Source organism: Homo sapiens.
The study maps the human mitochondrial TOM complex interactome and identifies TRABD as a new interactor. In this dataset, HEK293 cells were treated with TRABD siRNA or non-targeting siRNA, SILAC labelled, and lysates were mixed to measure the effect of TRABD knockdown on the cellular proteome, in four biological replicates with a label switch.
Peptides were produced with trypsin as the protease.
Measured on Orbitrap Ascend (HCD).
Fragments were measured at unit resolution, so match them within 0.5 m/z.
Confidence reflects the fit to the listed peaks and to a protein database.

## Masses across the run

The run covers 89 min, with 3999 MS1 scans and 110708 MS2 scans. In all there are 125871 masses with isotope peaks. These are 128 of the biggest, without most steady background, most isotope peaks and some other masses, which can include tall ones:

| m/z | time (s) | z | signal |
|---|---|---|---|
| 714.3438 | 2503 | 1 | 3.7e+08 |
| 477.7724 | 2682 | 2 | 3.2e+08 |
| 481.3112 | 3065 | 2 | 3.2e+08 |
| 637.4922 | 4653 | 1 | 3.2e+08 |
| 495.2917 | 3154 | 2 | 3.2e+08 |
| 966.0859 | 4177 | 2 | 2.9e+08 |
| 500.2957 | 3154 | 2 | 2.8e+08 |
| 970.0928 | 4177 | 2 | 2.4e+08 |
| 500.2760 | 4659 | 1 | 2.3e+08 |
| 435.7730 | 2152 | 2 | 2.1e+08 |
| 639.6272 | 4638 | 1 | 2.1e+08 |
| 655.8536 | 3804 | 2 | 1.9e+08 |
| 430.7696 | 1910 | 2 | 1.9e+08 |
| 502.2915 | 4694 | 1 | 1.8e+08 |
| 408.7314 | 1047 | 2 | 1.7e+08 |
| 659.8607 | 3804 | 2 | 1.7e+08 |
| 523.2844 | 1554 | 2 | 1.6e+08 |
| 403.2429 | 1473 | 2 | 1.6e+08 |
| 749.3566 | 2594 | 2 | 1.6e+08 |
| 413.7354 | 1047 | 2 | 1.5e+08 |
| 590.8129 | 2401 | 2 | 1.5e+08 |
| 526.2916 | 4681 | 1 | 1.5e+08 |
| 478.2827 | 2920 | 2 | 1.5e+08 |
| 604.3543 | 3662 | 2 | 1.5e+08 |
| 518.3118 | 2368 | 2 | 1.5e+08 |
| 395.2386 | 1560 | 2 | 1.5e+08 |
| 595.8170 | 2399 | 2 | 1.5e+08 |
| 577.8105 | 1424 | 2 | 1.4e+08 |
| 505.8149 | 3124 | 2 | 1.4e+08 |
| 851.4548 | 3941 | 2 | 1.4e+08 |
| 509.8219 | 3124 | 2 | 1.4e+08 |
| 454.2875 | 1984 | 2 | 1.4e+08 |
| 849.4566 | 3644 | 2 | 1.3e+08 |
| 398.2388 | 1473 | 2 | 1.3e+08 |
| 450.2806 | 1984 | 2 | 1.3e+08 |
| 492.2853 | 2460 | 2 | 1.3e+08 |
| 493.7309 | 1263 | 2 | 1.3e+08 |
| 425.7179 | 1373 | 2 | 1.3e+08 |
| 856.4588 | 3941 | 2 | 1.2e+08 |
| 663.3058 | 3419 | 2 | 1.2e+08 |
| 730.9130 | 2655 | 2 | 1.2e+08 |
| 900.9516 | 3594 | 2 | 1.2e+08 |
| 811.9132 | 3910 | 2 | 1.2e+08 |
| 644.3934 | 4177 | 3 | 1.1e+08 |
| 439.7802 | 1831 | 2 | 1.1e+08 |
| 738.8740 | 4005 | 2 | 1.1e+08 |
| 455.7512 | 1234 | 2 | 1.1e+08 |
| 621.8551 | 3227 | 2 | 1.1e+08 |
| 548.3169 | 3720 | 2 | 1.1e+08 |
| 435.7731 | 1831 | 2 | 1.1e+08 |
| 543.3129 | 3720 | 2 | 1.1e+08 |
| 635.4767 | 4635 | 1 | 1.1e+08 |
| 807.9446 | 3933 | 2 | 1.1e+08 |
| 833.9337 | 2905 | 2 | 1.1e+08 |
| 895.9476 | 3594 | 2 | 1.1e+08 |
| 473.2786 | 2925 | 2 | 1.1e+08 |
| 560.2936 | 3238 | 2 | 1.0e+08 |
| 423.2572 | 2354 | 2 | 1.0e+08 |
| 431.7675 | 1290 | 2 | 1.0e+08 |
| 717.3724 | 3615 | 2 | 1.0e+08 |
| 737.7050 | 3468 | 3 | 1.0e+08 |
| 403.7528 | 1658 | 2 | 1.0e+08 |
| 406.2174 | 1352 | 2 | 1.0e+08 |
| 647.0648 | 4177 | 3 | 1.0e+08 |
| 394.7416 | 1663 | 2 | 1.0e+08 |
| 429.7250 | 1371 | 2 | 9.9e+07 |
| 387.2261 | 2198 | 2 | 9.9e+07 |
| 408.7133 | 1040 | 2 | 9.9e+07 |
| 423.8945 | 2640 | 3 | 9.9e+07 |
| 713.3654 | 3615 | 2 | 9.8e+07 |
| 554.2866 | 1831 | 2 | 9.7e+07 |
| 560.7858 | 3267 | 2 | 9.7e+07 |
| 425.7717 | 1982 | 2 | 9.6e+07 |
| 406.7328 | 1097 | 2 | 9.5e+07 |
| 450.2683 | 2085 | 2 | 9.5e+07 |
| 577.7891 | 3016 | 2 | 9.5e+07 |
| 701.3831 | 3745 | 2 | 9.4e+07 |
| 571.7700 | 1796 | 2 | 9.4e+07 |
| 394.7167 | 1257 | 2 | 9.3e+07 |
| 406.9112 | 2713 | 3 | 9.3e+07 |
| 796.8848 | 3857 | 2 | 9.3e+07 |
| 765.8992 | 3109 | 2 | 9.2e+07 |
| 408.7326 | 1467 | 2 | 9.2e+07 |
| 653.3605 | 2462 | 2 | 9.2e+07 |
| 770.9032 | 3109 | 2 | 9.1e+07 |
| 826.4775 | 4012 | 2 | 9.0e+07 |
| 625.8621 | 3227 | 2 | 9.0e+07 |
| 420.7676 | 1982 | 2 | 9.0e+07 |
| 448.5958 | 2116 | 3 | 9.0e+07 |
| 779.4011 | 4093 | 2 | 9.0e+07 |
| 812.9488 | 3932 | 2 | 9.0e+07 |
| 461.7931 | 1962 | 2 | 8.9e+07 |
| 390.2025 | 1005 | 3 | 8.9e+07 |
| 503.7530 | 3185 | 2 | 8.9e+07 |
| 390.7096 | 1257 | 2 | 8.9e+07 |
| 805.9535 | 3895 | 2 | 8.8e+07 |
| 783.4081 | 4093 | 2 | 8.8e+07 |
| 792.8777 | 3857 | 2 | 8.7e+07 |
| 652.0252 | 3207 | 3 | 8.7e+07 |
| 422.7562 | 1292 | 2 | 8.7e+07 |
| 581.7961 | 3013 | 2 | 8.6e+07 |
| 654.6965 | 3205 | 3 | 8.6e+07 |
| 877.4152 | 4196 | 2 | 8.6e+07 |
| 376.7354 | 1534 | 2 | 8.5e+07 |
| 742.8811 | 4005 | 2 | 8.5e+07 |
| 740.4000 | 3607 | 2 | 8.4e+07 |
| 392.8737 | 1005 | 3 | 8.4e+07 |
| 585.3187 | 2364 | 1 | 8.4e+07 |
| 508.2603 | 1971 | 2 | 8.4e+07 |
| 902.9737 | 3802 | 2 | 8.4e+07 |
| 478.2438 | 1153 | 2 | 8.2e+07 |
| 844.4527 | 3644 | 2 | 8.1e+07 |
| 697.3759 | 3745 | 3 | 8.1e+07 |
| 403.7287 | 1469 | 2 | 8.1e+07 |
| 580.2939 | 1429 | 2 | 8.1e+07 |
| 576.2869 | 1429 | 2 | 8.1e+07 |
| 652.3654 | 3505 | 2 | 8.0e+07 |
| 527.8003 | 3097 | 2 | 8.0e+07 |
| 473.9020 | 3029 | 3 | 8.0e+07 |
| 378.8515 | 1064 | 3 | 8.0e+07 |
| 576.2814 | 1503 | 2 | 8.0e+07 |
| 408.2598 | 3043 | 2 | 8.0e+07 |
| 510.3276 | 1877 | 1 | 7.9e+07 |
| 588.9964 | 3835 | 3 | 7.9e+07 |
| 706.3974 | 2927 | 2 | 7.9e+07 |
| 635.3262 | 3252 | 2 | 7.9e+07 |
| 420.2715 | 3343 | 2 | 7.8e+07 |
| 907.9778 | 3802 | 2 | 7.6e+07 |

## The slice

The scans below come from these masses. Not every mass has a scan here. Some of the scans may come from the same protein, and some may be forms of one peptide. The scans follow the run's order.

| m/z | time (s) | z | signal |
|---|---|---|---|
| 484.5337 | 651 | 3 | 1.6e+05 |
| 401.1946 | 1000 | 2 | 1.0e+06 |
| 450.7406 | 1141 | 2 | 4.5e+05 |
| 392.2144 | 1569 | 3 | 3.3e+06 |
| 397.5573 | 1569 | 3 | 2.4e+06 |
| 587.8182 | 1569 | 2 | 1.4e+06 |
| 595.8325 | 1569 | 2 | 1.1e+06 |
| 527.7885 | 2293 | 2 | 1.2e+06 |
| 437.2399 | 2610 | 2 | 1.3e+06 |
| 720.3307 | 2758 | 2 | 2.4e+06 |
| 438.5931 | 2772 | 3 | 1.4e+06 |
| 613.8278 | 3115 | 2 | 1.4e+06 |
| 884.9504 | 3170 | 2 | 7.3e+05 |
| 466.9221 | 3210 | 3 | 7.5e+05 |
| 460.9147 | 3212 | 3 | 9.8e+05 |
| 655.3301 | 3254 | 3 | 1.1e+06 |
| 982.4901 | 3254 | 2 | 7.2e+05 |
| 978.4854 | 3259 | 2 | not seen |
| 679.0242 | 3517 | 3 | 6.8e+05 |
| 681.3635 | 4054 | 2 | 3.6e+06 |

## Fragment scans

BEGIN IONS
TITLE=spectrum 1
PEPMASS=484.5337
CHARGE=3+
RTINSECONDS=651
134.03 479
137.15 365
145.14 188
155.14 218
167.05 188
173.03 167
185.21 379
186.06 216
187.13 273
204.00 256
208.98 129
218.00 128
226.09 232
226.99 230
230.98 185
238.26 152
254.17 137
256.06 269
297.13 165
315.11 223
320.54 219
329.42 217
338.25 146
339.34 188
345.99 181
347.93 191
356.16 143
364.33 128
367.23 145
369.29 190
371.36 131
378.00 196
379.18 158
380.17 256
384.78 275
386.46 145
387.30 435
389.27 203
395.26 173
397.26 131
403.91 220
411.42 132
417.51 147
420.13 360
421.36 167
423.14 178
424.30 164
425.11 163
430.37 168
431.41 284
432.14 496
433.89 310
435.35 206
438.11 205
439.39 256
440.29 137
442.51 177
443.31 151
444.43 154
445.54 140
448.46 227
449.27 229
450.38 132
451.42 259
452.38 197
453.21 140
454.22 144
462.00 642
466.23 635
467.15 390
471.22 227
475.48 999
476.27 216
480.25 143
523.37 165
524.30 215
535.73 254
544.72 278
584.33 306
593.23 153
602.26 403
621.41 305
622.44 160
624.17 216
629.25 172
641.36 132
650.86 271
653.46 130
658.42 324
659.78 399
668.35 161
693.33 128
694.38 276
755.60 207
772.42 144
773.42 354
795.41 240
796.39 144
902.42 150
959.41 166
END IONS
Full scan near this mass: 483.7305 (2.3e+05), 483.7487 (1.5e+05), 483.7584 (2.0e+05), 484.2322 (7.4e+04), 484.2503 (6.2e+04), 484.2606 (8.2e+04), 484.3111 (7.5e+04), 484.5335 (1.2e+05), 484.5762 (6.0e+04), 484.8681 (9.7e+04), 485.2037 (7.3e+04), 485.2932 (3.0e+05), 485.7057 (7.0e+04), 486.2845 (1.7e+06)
Peptide matches:
- K[+8.0142]R[+10.0083]EPEDEGEDDD - 0.99
From: Acidic leucine-rich nuclear phosphoprotein 32 family member A (ANP32A, P39687)
Peak identities:
- b3, 432.14
- y1, 134.03
- b6++, 387.30
- b10++, 602.26
- b11++, 659.78
- b6, 773.42
- b5 or y11++, 658.42
- b9++, 544.72
- b8, 959.41
- b7, 902.42
- b8++, 480.25

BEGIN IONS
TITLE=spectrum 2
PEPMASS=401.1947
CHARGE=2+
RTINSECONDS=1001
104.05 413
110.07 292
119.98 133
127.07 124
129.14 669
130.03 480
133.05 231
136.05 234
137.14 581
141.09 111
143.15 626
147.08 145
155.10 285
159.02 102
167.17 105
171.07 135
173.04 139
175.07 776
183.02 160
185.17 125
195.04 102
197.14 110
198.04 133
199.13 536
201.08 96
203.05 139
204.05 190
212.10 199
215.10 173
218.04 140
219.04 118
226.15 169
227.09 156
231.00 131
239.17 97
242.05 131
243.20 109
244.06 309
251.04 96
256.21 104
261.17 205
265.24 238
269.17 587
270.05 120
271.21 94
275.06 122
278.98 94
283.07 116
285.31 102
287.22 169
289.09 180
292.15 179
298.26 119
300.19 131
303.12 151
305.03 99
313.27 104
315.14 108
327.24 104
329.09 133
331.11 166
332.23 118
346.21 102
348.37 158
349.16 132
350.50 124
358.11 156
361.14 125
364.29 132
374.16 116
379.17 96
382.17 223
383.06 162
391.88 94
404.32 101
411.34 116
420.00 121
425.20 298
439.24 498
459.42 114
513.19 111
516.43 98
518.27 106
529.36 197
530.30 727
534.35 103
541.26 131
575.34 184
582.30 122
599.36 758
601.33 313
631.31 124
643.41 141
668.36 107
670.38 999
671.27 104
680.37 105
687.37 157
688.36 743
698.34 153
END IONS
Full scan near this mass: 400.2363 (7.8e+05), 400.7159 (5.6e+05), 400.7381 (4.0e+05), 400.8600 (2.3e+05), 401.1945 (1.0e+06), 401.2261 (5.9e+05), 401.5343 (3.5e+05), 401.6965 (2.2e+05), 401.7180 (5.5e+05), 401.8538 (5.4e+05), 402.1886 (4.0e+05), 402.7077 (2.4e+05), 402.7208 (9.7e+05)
Peptide matches:
- MAC[+57.0215]GLGGK[+8.0142] - 0.99
From: Importin-5 (IPO5, O00410)
Peak identities:
- y7, 670.38
- a2, 175.07
- y6, 599.36
- y3, 269.17
- y1-H2O, 137.14
- y5, 439.24
- y1, 155.10
- y4, 382.17
- y2, 212.10
- b2, 203.05
- y7 isotope, 671.27

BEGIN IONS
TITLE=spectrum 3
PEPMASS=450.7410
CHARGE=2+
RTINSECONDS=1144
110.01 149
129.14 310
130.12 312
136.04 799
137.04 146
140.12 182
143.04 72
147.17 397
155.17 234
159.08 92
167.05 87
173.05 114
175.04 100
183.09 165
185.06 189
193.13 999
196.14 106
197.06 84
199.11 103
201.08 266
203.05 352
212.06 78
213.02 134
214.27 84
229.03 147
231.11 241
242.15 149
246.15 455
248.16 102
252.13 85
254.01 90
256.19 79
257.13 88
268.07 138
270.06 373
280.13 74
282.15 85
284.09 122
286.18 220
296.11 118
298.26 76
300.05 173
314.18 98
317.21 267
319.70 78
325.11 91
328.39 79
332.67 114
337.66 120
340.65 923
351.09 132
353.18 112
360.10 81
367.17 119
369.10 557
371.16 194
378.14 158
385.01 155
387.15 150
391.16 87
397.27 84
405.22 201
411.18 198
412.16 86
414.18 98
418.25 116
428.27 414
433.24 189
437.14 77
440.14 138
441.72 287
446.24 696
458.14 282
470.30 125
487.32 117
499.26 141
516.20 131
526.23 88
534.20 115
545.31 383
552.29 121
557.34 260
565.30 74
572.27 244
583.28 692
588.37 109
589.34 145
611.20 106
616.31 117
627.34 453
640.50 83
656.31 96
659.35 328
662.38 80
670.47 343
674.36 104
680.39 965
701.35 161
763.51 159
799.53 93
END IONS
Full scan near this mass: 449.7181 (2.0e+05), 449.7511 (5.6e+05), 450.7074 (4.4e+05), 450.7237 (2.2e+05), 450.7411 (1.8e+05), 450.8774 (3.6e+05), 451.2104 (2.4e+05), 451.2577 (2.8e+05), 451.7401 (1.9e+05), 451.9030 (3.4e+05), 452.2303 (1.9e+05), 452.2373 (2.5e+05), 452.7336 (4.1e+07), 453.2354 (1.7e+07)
Peptide matches:
- TEISVESK[+8.0142] - 0.90
From: Twinfilin-2 (TWF2, Q6IBS0)
Peak identities:
- a2, 203.05
- y6, 670.47
- b6, 659.35
- precursor-H2O++, 441.72
- y5, 557.34
- b2, 231.11
- y1, 155.17
- y3, 371.16
- y2, 242.15
- b2-H2O, 213.02
- y4, 470.30
- y7, 799.53

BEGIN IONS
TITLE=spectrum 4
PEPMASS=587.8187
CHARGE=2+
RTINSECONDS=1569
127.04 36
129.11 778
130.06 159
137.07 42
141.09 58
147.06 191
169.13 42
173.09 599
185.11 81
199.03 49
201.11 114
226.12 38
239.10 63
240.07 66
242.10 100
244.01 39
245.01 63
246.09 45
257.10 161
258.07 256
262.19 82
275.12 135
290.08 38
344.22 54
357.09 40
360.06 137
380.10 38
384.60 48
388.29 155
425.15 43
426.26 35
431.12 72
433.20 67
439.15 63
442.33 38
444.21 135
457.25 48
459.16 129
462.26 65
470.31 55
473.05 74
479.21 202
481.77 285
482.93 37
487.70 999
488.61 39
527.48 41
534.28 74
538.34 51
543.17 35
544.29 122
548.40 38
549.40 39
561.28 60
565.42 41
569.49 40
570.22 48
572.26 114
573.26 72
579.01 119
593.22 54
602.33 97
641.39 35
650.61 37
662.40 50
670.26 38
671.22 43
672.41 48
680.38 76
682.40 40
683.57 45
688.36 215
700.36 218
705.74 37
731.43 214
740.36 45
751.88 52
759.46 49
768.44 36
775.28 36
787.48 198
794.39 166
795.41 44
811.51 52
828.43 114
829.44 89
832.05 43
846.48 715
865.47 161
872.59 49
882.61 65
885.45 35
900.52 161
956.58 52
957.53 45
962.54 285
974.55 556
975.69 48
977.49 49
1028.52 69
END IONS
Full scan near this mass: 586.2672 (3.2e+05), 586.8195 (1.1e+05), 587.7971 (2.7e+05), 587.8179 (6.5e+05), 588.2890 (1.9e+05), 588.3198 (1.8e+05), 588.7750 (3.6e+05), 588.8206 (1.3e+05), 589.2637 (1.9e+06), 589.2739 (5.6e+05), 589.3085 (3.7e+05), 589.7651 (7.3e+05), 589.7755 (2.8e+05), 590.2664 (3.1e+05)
Peptide matches:
- SLKDEDVLQK - 0.99
From: Very-long-chain enoyl-CoA reductase (TECR, Q9NZ01)
Peak identities:
- y8++, 487.70
- y1-H2O, 129.11
- y7, 846.48
- a2, 173.09
- y8, 974.55
- b6, 688.36
- y6, 731.43
- b7, 787.48
- y1, 147.06
- y2-H2O, 257.10
- b8, 900.52
- y3, 388.29
- b4, 444.21
- y2, 275.12
- y9++, 544.29
- precursor-H2O++, 579.01
- y7-H2O, 828.43
- b2, 201.11
- y5, 602.33
- b9, 1028.52
- y4-NH3, 470.31
- y8-H2O, 956.58
- a7, 759.46
- y8 isotope, 975.69
- b6-H2O, 670.26

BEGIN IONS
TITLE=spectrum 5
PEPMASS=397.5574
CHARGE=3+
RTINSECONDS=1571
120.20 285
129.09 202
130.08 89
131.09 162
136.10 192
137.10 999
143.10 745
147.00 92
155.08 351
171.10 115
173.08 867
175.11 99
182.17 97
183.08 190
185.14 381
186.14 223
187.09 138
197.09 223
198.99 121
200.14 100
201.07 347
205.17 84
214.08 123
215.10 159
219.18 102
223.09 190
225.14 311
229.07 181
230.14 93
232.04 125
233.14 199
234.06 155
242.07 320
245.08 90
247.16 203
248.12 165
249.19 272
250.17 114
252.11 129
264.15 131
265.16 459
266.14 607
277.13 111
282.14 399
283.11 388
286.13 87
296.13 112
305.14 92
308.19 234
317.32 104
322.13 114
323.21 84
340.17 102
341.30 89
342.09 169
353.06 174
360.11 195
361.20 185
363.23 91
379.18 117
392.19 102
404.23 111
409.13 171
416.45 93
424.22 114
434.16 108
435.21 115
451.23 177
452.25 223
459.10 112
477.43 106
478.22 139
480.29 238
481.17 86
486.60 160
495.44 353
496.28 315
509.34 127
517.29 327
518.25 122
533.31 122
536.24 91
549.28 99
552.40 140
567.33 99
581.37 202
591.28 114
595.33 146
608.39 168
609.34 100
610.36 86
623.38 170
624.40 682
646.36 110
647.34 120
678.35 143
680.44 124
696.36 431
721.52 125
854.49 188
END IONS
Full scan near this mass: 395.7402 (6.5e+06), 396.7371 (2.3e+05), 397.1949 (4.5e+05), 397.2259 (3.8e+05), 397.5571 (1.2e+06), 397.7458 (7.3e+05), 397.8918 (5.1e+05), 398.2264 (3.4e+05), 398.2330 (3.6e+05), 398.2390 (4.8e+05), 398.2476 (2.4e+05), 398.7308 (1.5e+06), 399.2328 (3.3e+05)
Peptide matches:
- SLK[+8.0142]DEDVLQK[+8.0142] - 0.99
From: Very-long-chain enoyl-CoA reductase (TECR, Q9NZ01)
Peak identities:
- y1-H2O, 137.10
- a2, 173.08
- y2-H2O, 265.16
- b6, 696.36
- b5-H2O++, 282.14
- y4, 495.44
- y1, 155.08
- b2, 201.07
- b4, 452.25
- b5, 581.37
- b2-H2O, 183.08
- y7, 854.49
- y9++, 552.40
- y3-NH3, 379.18
- b4-NH3, 435.21

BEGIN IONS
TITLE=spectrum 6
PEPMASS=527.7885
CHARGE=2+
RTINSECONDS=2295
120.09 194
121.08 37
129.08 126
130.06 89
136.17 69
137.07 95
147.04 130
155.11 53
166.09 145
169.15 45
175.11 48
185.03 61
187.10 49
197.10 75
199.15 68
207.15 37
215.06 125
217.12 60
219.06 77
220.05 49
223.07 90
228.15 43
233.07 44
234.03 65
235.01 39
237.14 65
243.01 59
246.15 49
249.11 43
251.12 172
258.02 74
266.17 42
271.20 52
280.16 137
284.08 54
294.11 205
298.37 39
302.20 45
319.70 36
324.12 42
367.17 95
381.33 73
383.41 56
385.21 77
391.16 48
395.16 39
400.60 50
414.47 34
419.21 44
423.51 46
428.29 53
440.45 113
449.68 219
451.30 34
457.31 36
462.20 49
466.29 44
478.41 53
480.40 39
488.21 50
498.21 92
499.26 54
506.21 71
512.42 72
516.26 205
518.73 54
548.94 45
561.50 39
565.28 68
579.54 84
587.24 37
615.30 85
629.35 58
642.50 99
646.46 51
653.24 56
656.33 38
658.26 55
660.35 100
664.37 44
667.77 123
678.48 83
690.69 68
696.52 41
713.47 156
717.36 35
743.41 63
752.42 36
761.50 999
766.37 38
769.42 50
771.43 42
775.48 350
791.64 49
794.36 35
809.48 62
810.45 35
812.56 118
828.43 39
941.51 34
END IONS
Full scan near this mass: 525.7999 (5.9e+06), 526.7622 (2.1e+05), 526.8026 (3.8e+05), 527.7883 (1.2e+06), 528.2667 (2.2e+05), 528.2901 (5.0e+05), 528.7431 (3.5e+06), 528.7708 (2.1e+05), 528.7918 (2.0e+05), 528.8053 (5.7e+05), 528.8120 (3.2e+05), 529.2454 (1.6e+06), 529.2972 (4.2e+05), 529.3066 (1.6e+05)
Peptide matches:
- [+57.0215]-VHPVSTMVK - 0.85
From: L-lactate dehydrogenase C chain (LDHC, P07864)
Peak identities:
- y7, 761.50
- y8++, 449.68
- b2, 294.11
- y1, 147.04
- a1 or y1-H2O, 129.08
- b6-H2O, 660.35
- b6, 678.48
- y5, 565.28
- y7-H2O, 743.41
- b7, 809.48
- y2, 246.15
- b3, 391.16
- y6, 664.37
- y2-H2O, 228.15
- a2, 266.17
- b7 isotope, 810.45

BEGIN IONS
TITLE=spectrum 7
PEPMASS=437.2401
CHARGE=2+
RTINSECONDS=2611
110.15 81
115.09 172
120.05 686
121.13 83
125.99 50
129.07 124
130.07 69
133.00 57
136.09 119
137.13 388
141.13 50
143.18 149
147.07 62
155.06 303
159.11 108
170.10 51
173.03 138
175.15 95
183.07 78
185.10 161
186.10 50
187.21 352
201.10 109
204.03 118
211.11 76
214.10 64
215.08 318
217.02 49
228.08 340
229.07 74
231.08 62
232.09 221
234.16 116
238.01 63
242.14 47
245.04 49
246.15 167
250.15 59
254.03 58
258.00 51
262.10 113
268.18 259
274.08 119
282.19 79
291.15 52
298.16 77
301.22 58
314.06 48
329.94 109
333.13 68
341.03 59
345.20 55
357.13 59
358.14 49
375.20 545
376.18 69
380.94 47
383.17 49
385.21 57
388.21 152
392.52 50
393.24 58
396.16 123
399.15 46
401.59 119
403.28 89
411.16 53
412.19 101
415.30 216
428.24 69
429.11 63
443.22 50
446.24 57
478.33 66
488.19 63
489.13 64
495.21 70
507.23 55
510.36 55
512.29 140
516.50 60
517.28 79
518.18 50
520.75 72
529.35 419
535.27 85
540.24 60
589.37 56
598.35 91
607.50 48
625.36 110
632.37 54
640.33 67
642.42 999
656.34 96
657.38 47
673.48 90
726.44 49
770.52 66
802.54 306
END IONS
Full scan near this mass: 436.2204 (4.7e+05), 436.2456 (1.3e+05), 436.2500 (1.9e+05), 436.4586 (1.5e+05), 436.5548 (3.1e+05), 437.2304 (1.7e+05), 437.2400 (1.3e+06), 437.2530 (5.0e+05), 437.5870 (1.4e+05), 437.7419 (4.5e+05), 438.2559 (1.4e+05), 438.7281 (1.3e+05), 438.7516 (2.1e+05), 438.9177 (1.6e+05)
Peptide matches:
- AC[+57.0215]LNFLK[+8.0142] - 0.99
From: Peptidyl-prolyl cis-trans isomerase-like 4 (PPIL4, Q8WUA2)
Peak identities:
- y5, 642.42
- imm F, 120.05
- y4, 529.35
- y1-H2O, 137.13
- y6, 802.54
- y1, 155.06
- y2, 268.18
- b2, 232.09
- y3, 415.30
- y4-NH3, 512.29
- a2, 204.03
- y5-NH3, 625.36
- b2-H2O, 214.10
- b3, 345.20

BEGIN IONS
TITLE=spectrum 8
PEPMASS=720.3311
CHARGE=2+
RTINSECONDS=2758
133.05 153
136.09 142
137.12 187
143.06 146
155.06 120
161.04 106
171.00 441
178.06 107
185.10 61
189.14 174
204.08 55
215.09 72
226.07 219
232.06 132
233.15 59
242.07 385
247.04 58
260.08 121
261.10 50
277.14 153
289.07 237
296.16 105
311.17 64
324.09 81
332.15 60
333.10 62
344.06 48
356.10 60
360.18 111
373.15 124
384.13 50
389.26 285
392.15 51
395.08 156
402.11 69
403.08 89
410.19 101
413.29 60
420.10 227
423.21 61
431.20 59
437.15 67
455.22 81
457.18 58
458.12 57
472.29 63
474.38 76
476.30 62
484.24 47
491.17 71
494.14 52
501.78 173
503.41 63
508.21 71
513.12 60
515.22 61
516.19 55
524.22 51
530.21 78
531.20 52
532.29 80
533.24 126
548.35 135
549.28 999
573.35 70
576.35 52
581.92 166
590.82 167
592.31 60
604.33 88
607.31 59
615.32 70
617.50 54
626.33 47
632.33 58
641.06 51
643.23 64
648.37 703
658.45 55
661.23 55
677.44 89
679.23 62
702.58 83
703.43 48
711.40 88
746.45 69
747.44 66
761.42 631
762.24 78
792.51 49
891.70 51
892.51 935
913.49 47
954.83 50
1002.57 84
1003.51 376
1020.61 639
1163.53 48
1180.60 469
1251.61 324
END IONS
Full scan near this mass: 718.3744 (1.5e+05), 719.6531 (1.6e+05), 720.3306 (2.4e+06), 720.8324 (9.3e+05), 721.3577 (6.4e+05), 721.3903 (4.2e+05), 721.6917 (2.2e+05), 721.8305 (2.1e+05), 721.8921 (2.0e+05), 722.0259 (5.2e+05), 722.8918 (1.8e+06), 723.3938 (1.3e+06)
Peptide matches:
- STAC[+57.0215]QMLVC[+57.0215]YAK[+8.0142] - 0.99
From: Importin-5 (IPO5, O00410)
Peak identities:
- y4, 549.28
- y7, 892.51
- y5, 648.37
- y8, 1020.61
- y6, 761.42
- y9, 1180.60
- b2-H2O, 171.00
- b3-H2O, 242.07
- y8-NH3, 1003.51
- y10, 1251.61
- y3, 389.26
- b4, 420.10
- y2, 226.07
- y1-H2O, 137.12
- b2, 189.14
- y9++, 590.82
- imm Y, 136.09
- b5, 548.35
- a3, 232.06
- b3, 260.08
- y1, 155.06
- a2, 161.04
- precursor-H2O++, 711.40
- y8-H2O, 1002.57
- y4-NH3, 532.29
- b5-H2O, 530.21
- y6 isotope, 762.24
- b4-H2O, 402.11
- b6, 679.23
- b6-H2O, 661.23
- a4, 392.15
- b7, 792.51
- y9-NH3, 1163.53
- y10++, 626.33

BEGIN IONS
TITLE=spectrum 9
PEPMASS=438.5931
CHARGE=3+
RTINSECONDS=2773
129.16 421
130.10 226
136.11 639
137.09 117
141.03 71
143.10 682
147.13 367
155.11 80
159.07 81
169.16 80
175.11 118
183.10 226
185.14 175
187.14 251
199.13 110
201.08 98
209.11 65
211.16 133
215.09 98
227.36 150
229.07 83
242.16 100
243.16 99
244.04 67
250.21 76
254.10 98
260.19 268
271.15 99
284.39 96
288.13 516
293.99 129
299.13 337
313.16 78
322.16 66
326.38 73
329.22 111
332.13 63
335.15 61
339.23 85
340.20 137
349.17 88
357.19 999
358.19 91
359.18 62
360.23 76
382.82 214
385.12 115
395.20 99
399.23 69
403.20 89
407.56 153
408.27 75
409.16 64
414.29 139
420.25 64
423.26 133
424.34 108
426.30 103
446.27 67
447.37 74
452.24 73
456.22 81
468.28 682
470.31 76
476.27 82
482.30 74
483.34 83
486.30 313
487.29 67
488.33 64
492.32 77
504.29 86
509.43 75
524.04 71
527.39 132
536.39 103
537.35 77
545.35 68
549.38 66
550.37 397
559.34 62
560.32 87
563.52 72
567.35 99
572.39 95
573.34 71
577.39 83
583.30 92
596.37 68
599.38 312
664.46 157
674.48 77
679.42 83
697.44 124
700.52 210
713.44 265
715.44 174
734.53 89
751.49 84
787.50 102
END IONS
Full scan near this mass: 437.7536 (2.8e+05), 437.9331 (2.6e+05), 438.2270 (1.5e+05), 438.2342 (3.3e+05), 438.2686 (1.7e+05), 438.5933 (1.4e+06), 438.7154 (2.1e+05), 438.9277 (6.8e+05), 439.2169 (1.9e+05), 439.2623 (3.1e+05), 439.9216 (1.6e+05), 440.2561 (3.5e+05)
Peptide matches:
- [+57.0215]-IKDLSTIEPLK - 0.35
- [+57.0215]-LKDISTLEPLK - 0.35
From: Acidic leucine-rich nuclear phosphoprotein 32 family member A (ANP32A, P39687) (or a close relative), if the peptide is right
Peak identities, assuming the first:
- y3, 357.19
- y4-H2O, 468.28
- a1, 143.10
- y1-H2O, 129.16
- y1, 147.13
- b2, 299.13
- y4, 486.30
- y5, 599.38
- y2, 260.19
- y6, 700.52
- b6, 715.44
- b3, 414.29
- y3-NH3, 340.20
- b4, 527.39
- y7, 787.50
- y2-H2O, 242.16
- y10++, 572.39
- y3-H2O, 339.23
- b5-H2O, 596.37
- y4 isotope, 487.29

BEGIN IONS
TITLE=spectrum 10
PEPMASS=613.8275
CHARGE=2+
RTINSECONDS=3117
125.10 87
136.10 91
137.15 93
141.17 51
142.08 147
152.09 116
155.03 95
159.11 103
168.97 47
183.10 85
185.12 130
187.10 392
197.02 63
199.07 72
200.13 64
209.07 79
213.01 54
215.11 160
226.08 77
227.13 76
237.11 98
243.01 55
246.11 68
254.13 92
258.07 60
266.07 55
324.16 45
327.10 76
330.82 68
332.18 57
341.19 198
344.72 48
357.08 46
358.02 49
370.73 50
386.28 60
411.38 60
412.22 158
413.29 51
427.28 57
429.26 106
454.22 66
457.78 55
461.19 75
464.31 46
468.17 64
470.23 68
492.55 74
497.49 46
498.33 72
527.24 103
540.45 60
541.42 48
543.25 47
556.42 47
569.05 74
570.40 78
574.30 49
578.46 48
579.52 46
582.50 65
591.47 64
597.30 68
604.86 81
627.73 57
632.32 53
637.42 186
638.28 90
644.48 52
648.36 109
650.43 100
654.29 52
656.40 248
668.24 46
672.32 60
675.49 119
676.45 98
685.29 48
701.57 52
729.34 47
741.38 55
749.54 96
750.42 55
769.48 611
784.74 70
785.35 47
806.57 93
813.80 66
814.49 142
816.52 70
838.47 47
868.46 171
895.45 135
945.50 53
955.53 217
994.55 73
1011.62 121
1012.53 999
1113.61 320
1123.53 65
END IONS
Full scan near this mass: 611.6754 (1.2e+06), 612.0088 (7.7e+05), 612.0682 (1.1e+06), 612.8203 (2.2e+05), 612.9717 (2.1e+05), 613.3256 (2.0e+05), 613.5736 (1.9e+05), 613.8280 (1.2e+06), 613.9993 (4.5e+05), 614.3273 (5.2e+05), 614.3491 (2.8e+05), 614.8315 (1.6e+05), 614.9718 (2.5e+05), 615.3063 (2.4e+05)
Peptide matches:
- LTGSVLEDAWK[+8.0142] - 0.99
From: Polyadenylate-binding protein-interacting protein 1 (PAIP1, Q9H074)
Peak identities:
- y9, 1012.53
- y6, 769.48
- a2, 187.10
- y10, 1113.61
- y5, 656.40
- y8, 955.53
- y2 or b4-H2O, 341.19
- y7 or b9-H2O, 868.46
- b2, 215.11
- y3, 412.22
- imm W, 159.11
- y4, 527.24
- y1, 155.03
- y1-H2O, 137.15
- b3-H2O, 254.13
- precursor-H2O++, 604.86
- y9-H2O, 994.55
- y3 isotope, 413.29
- y2-NH3, 324.16

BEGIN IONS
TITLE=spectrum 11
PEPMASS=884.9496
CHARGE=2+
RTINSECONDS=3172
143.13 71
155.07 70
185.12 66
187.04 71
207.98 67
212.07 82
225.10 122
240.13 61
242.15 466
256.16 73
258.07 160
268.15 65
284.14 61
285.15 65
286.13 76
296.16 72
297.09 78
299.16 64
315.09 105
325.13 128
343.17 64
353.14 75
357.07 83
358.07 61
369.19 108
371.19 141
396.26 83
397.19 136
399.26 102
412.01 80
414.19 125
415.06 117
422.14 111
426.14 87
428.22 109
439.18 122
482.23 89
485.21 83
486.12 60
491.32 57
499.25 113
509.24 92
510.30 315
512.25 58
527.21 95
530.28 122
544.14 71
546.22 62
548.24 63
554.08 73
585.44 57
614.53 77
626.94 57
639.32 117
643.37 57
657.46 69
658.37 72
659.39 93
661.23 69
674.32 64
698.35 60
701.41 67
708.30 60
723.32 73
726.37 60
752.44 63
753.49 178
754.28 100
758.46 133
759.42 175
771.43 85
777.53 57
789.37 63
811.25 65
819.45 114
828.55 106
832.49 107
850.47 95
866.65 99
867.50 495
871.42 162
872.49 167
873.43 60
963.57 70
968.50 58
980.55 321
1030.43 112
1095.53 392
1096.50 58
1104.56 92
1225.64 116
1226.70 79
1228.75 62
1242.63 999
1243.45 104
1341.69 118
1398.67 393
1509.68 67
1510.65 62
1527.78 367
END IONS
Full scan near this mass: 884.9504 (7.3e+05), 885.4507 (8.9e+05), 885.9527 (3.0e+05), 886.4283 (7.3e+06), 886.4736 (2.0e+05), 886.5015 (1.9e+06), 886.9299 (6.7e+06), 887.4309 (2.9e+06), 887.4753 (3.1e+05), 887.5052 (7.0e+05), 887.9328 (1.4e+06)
Peptide matches:
- IQEGVFDINNEANGIK[+8.0142] - 0.99
From: Ras-related protein Rab-2A (RAB2A, P61019)
Peak identities:
- y11, 1242.63
- y8, 867.50
- b2, 242.15
- y13, 1398.67
- y10, 1095.53
- y14, 1527.78
- y9, 980.55
- y5, 510.30
- y7, 753.49
- b3, 371.19
- y3, 325.13
- y4, 439.18
- b2-NH3, 225.10
- y12, 1341.69
- y6, 639.32
- y11-NH3, 1225.64
- y15-H2O++, 819.45
- a5, 499.25
- b4, 428.22
- y15++, 828.55
- y11 isotope, 1243.45
- b5, 527.21
- y8-NH3, 850.47
- b5-H2O, 509.24
- b7-H2O, 771.43
- y11-NH3 isotope, 1226.70
- b3-H2O, 353.14
- y1, 155.07
- y9-NH3, 963.57
- b6-NH3, 657.46
- y14-H2O, 1509.68
- y2, 268.15
- a3, 343.17
- b6, 674.32
- y10++, 548.24
- b7, 789.37
- y10 isotope, 1096.50

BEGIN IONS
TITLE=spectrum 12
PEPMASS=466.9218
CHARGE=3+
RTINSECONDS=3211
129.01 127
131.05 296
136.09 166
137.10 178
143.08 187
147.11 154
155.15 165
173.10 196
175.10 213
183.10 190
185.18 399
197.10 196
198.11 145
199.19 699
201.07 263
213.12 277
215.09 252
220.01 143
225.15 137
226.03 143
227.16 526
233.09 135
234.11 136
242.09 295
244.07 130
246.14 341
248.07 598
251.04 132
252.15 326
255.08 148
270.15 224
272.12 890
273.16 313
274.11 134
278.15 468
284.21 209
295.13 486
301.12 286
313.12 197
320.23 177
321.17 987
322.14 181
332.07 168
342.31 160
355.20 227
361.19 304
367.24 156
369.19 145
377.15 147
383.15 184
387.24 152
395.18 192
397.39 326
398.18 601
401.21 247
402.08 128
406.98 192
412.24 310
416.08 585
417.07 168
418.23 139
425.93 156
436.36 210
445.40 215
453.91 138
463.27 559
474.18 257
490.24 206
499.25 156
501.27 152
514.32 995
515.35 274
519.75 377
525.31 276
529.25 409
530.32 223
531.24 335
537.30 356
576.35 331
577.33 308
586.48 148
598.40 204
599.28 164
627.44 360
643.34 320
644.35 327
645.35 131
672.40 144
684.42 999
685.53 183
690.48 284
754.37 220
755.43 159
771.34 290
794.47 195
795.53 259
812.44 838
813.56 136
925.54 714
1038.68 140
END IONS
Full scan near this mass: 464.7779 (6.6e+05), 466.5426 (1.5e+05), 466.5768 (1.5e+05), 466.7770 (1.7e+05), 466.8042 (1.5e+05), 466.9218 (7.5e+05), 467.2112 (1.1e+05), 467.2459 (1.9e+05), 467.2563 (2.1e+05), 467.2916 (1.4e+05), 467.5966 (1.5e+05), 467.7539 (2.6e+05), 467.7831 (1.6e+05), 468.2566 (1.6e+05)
Peptide matches:
- SC[+57.0215]LLLQFTDK[+8.0142]R[+10.0083] - 0.99
From: Ras-related protein Rab-2A (RAB2A, P61019) (or a close relative)
Peak identities:
- y5, 684.42
- y2, 321.17
- y6, 812.44
- y7, 925.54
- b2, 248.07
- y7++, 463.27
- y1, 185.18
- y8++, 519.75
- y4, 537.30
- y9++, 576.35
- b3, 361.19
- b4, 474.18
- y3, 436.36
- y6++, 406.98
- y5 isotope, 685.53
- y8, 1038.68
- y6 isotope, 813.56

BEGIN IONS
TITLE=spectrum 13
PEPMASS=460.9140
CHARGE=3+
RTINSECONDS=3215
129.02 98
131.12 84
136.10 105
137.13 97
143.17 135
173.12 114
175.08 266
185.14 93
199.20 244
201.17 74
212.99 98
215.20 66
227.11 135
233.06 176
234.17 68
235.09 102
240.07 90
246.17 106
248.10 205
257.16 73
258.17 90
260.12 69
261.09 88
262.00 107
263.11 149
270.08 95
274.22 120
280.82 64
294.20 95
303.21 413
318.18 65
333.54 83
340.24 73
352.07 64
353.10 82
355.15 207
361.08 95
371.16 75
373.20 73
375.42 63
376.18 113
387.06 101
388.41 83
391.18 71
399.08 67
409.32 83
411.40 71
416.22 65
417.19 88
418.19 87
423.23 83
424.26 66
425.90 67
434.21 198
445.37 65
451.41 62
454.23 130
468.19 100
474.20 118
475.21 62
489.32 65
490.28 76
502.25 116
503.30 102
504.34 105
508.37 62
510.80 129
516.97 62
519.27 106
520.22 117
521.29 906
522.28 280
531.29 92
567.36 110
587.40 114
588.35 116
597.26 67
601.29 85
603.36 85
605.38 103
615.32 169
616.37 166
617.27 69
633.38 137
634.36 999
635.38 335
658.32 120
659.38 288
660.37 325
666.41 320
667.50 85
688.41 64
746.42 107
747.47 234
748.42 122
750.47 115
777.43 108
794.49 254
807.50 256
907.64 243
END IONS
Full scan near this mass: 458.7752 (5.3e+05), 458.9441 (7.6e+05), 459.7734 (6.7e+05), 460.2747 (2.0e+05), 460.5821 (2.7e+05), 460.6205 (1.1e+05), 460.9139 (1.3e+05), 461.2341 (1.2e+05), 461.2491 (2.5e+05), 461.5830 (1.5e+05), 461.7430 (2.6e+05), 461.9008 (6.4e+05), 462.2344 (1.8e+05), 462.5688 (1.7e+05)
Relative to scan 12, the neutral mass is about 18.02 Da lighter. Shared peaks include scan 12's b2 and b4. Shifted by that mass, divided by the ion's charge: scan 12's y2 to 303.21, y4 to 519.27, y5 to 666.41, y6 to 794.49, y8++ to 510.80.
Peptide matches:
- SC[+57.0215]LLLQFTDKR - 0.99
From: Ras-related protein Rab-2A (RAB2A, P61019) (or a close relative)
Peak identities:
- y2, 303.21
- y5, 666.41
- y1, 175.08
- y6, 794.49
- b2, 248.10
- y8++, 510.80
- b4, 474.20
- b5, 587.40
- y9++, 567.36
- y4, 519.27
- b5++, 294.20
- y5 isotope, 667.50
- y7-H2O++, 445.37

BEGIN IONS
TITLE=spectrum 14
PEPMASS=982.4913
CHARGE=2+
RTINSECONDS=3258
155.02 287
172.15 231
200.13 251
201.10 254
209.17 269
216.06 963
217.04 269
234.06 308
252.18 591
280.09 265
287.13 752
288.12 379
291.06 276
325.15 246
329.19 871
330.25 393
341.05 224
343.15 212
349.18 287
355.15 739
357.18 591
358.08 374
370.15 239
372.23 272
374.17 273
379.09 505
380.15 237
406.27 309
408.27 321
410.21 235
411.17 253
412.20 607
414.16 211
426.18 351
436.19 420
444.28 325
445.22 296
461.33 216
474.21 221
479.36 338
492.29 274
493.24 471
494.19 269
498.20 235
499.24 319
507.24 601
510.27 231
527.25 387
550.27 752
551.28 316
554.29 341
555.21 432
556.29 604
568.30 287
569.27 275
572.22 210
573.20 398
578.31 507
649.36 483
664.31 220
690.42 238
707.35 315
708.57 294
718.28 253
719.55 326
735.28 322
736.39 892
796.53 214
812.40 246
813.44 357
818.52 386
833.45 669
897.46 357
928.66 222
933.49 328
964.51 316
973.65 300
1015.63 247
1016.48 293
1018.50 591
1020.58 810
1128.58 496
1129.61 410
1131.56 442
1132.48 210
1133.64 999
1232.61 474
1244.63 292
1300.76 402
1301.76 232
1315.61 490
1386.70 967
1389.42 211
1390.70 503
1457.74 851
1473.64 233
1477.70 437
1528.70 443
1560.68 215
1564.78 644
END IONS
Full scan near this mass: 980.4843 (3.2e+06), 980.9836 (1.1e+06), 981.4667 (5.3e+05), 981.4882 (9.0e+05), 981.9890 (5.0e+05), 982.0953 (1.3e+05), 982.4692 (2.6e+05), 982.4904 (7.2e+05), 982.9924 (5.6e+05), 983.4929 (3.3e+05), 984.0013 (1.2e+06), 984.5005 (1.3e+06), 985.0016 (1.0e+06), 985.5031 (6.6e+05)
Peptide matches:
- VQAHAAAALINFTEDC[+57.0215]PK[+8.0142] - 0.99
From: Importin-5 (IPO5, O00410)
Peak identities:
- y12, 1386.70
- y13, 1457.74
- b9, 833.45
- y3, 412.20
- b5, 507.24
- y2, 252.18
- y8, 1018.50
- b6, 578.31
- y11, 1315.61
- b7, 649.36
- y14, 1528.70
- y9, 1131.56
- b4, 436.19
- y4, 527.25
- b14++, 719.55
- precursor-H2O++, 973.65
- y10, 1244.63
- y1, 155.02
- a2, 200.13
- y4-NH3, 510.27
- y9 isotope, 1132.48

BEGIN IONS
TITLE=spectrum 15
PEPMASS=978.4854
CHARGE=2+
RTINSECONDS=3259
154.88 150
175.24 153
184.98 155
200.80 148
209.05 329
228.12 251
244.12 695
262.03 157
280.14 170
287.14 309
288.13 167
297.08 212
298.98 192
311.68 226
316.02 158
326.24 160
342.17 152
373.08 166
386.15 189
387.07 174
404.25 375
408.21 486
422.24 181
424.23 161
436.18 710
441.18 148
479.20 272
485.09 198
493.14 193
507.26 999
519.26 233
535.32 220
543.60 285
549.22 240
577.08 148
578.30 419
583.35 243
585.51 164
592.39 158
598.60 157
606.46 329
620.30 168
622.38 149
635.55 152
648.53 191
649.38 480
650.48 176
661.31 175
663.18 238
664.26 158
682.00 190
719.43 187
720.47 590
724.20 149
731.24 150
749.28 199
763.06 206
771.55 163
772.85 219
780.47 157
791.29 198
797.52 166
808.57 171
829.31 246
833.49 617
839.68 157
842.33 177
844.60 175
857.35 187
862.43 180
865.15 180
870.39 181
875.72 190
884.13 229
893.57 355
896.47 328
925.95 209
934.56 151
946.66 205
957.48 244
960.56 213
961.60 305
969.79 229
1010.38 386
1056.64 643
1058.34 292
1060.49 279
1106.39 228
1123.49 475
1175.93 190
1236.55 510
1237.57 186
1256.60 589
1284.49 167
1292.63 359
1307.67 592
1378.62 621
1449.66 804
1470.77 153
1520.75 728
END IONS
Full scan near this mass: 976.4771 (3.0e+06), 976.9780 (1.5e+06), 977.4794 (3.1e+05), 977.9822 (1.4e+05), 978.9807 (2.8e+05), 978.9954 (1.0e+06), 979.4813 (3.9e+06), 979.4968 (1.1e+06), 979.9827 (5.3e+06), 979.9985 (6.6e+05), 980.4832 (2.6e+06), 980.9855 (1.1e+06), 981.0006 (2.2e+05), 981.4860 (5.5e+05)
Against scan 14, this peptide measures about 8.01 Da lighter. The peaks in common include that scan's b4, b5, b6, b7 and b9. Shifted by that mass: that scan's y2 to 244.12, y3 to 404.25, y4 to 519.26, y8 to 1010.38, y9 to 1123.49.
Peptide matches:
- VQAHAAAALINFTEDC[+57.0215]PK - 0.99
From: Importin-5 (IPO5, O00410)
Peak identities:
- b5, 507.26
- y13, 1449.66
- y14, 1520.75
- b4, 436.18
- y2, 244.12
- y12, 1378.62
- b9, 833.49
- y11, 1307.67
- b8, 720.47
- y10, 1236.55
- b7, 649.38
- y9, 1123.49
- b6, 578.30
- y8, 1010.38
- y3, 404.25
- y7, 896.47
- b11, 1060.49
- a5, 479.20
- b2, 228.12
- y4, 519.26
- b10, 946.66
- y6, 749.28
- y3-H2O, 386.15
- y10 isotope, 1237.57
- y16++, 865.15
- b7 isotope, 650.48

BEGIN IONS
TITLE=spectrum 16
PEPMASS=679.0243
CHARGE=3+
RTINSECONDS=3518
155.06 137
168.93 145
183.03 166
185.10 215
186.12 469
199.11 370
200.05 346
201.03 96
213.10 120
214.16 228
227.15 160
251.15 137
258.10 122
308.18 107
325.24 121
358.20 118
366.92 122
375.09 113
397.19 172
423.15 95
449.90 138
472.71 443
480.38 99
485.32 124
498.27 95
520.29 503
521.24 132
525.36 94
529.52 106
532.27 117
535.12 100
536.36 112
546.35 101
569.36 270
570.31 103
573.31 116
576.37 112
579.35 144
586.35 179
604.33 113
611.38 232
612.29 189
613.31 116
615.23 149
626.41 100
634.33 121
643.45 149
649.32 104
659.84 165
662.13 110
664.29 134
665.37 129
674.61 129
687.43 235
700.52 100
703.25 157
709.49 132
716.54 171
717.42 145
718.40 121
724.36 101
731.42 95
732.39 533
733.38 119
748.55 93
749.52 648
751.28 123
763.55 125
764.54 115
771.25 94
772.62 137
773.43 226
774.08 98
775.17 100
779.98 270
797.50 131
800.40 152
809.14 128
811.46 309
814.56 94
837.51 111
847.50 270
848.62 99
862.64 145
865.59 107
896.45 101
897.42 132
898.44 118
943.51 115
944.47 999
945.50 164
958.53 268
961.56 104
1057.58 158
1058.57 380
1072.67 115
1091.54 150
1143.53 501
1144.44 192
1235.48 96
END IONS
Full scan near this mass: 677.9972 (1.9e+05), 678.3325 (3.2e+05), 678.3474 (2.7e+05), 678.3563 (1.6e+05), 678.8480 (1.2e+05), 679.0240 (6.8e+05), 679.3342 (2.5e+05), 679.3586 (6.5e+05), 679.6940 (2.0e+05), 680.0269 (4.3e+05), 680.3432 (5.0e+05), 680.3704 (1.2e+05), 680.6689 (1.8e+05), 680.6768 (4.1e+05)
Peptide matches:
- LINK[+8.0142]PGPDTFPDYGDVLR[+10.0083] - 0.99
From: Death domain-associated protein 6 (DAXX, Q9UER7)
Peak identities:
- y8, 944.47
- y6, 732.39
- b9++ or y8++, 472.71
- a2 or y3++, 199.11
- y7, 847.50
- y5, 569.36
- y14++, 779.98
- y1, 185.10
- y3, 397.19
- y8 isotope, 945.50
- b2, 227.15
- y9 or b10, 1091.54
- y6 isotope, 733.38
- y17++, 961.56
- y5 isotope, 570.31
- y7 isotope, 848.62
- y13++, 731.42

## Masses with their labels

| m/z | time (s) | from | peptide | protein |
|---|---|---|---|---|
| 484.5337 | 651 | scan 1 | K[+8.0142]R[+10.0083]EPEDEGEDDD | ANP32A |
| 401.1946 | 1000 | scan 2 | MAC[+57.0215]GLGGK[+8.0142] | IPO5 |
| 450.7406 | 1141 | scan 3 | TEISVESK[+8.0142] | TWF2 |
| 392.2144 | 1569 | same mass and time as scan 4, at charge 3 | SLKDEDVLQK | TECR |
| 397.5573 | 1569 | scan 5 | SLK[+8.0142]DEDVLQK[+8.0142] | TECR |
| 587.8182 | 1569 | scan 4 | SLKDEDVLQK | TECR |
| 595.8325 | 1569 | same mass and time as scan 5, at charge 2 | SLK[+8.0142]DEDVLQK[+8.0142] | TECR |
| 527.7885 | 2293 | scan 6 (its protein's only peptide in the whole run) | [+57.0215]-VHPVSTMVK | LDHC (rests on one peptide) |
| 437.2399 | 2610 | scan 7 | AC[+57.0215]LNFLK[+8.0142] | PPIL4 |
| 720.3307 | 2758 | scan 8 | STAC[+57.0215]QMLVC[+57.0215]YAK[+8.0142] | IPO5 |
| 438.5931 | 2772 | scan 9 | [+57.0215]-IKDLSTIEPLK (only a guess) | ANP32A (or a close relative), if the peptide is right |
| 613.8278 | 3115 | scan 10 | LTGSVLEDAWK[+8.0142] | PAIP1 |
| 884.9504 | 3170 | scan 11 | IQEGVFDINNEANGIK[+8.0142] | RAB2A |
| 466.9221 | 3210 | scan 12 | SC[+57.0215]LLLQFTDK[+8.0142]R[+10.0083] | RAB2A (or a close relative) |
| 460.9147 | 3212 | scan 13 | SC[+57.0215]LLLQFTDKR | RAB2A (or a close relative) |
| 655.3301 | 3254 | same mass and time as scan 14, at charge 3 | VQAHAAAALINFTEDC[+57.0215]PK[+8.0142] | IPO5 |
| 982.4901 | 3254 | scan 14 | VQAHAAAALINFTEDC[+57.0215]PK[+8.0142] | IPO5 |
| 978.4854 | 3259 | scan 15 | VQAHAAAALINFTEDC[+57.0215]PK | IPO5 |
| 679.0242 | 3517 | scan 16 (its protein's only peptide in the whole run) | LINK[+8.0142]PGPDTFPDYGDVLR[+10.0083] | DAXX (rests on one peptide) |
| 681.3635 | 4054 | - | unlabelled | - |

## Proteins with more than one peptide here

- Scans 2, 8, 14 and 15: 3 peptides of Importin-5 (IPO5, O00410). These scans cover residues 346-353, 458-475 and 679-690 of its 1097 residues.
- Scans 11, 12 and 13: 2 peptides of Ras-related protein Rab-2A (RAB2A, P61019). These scans cover residues 20-30 and 171-186 of its 212 residues. 1 of the peptides could also come from a close relative.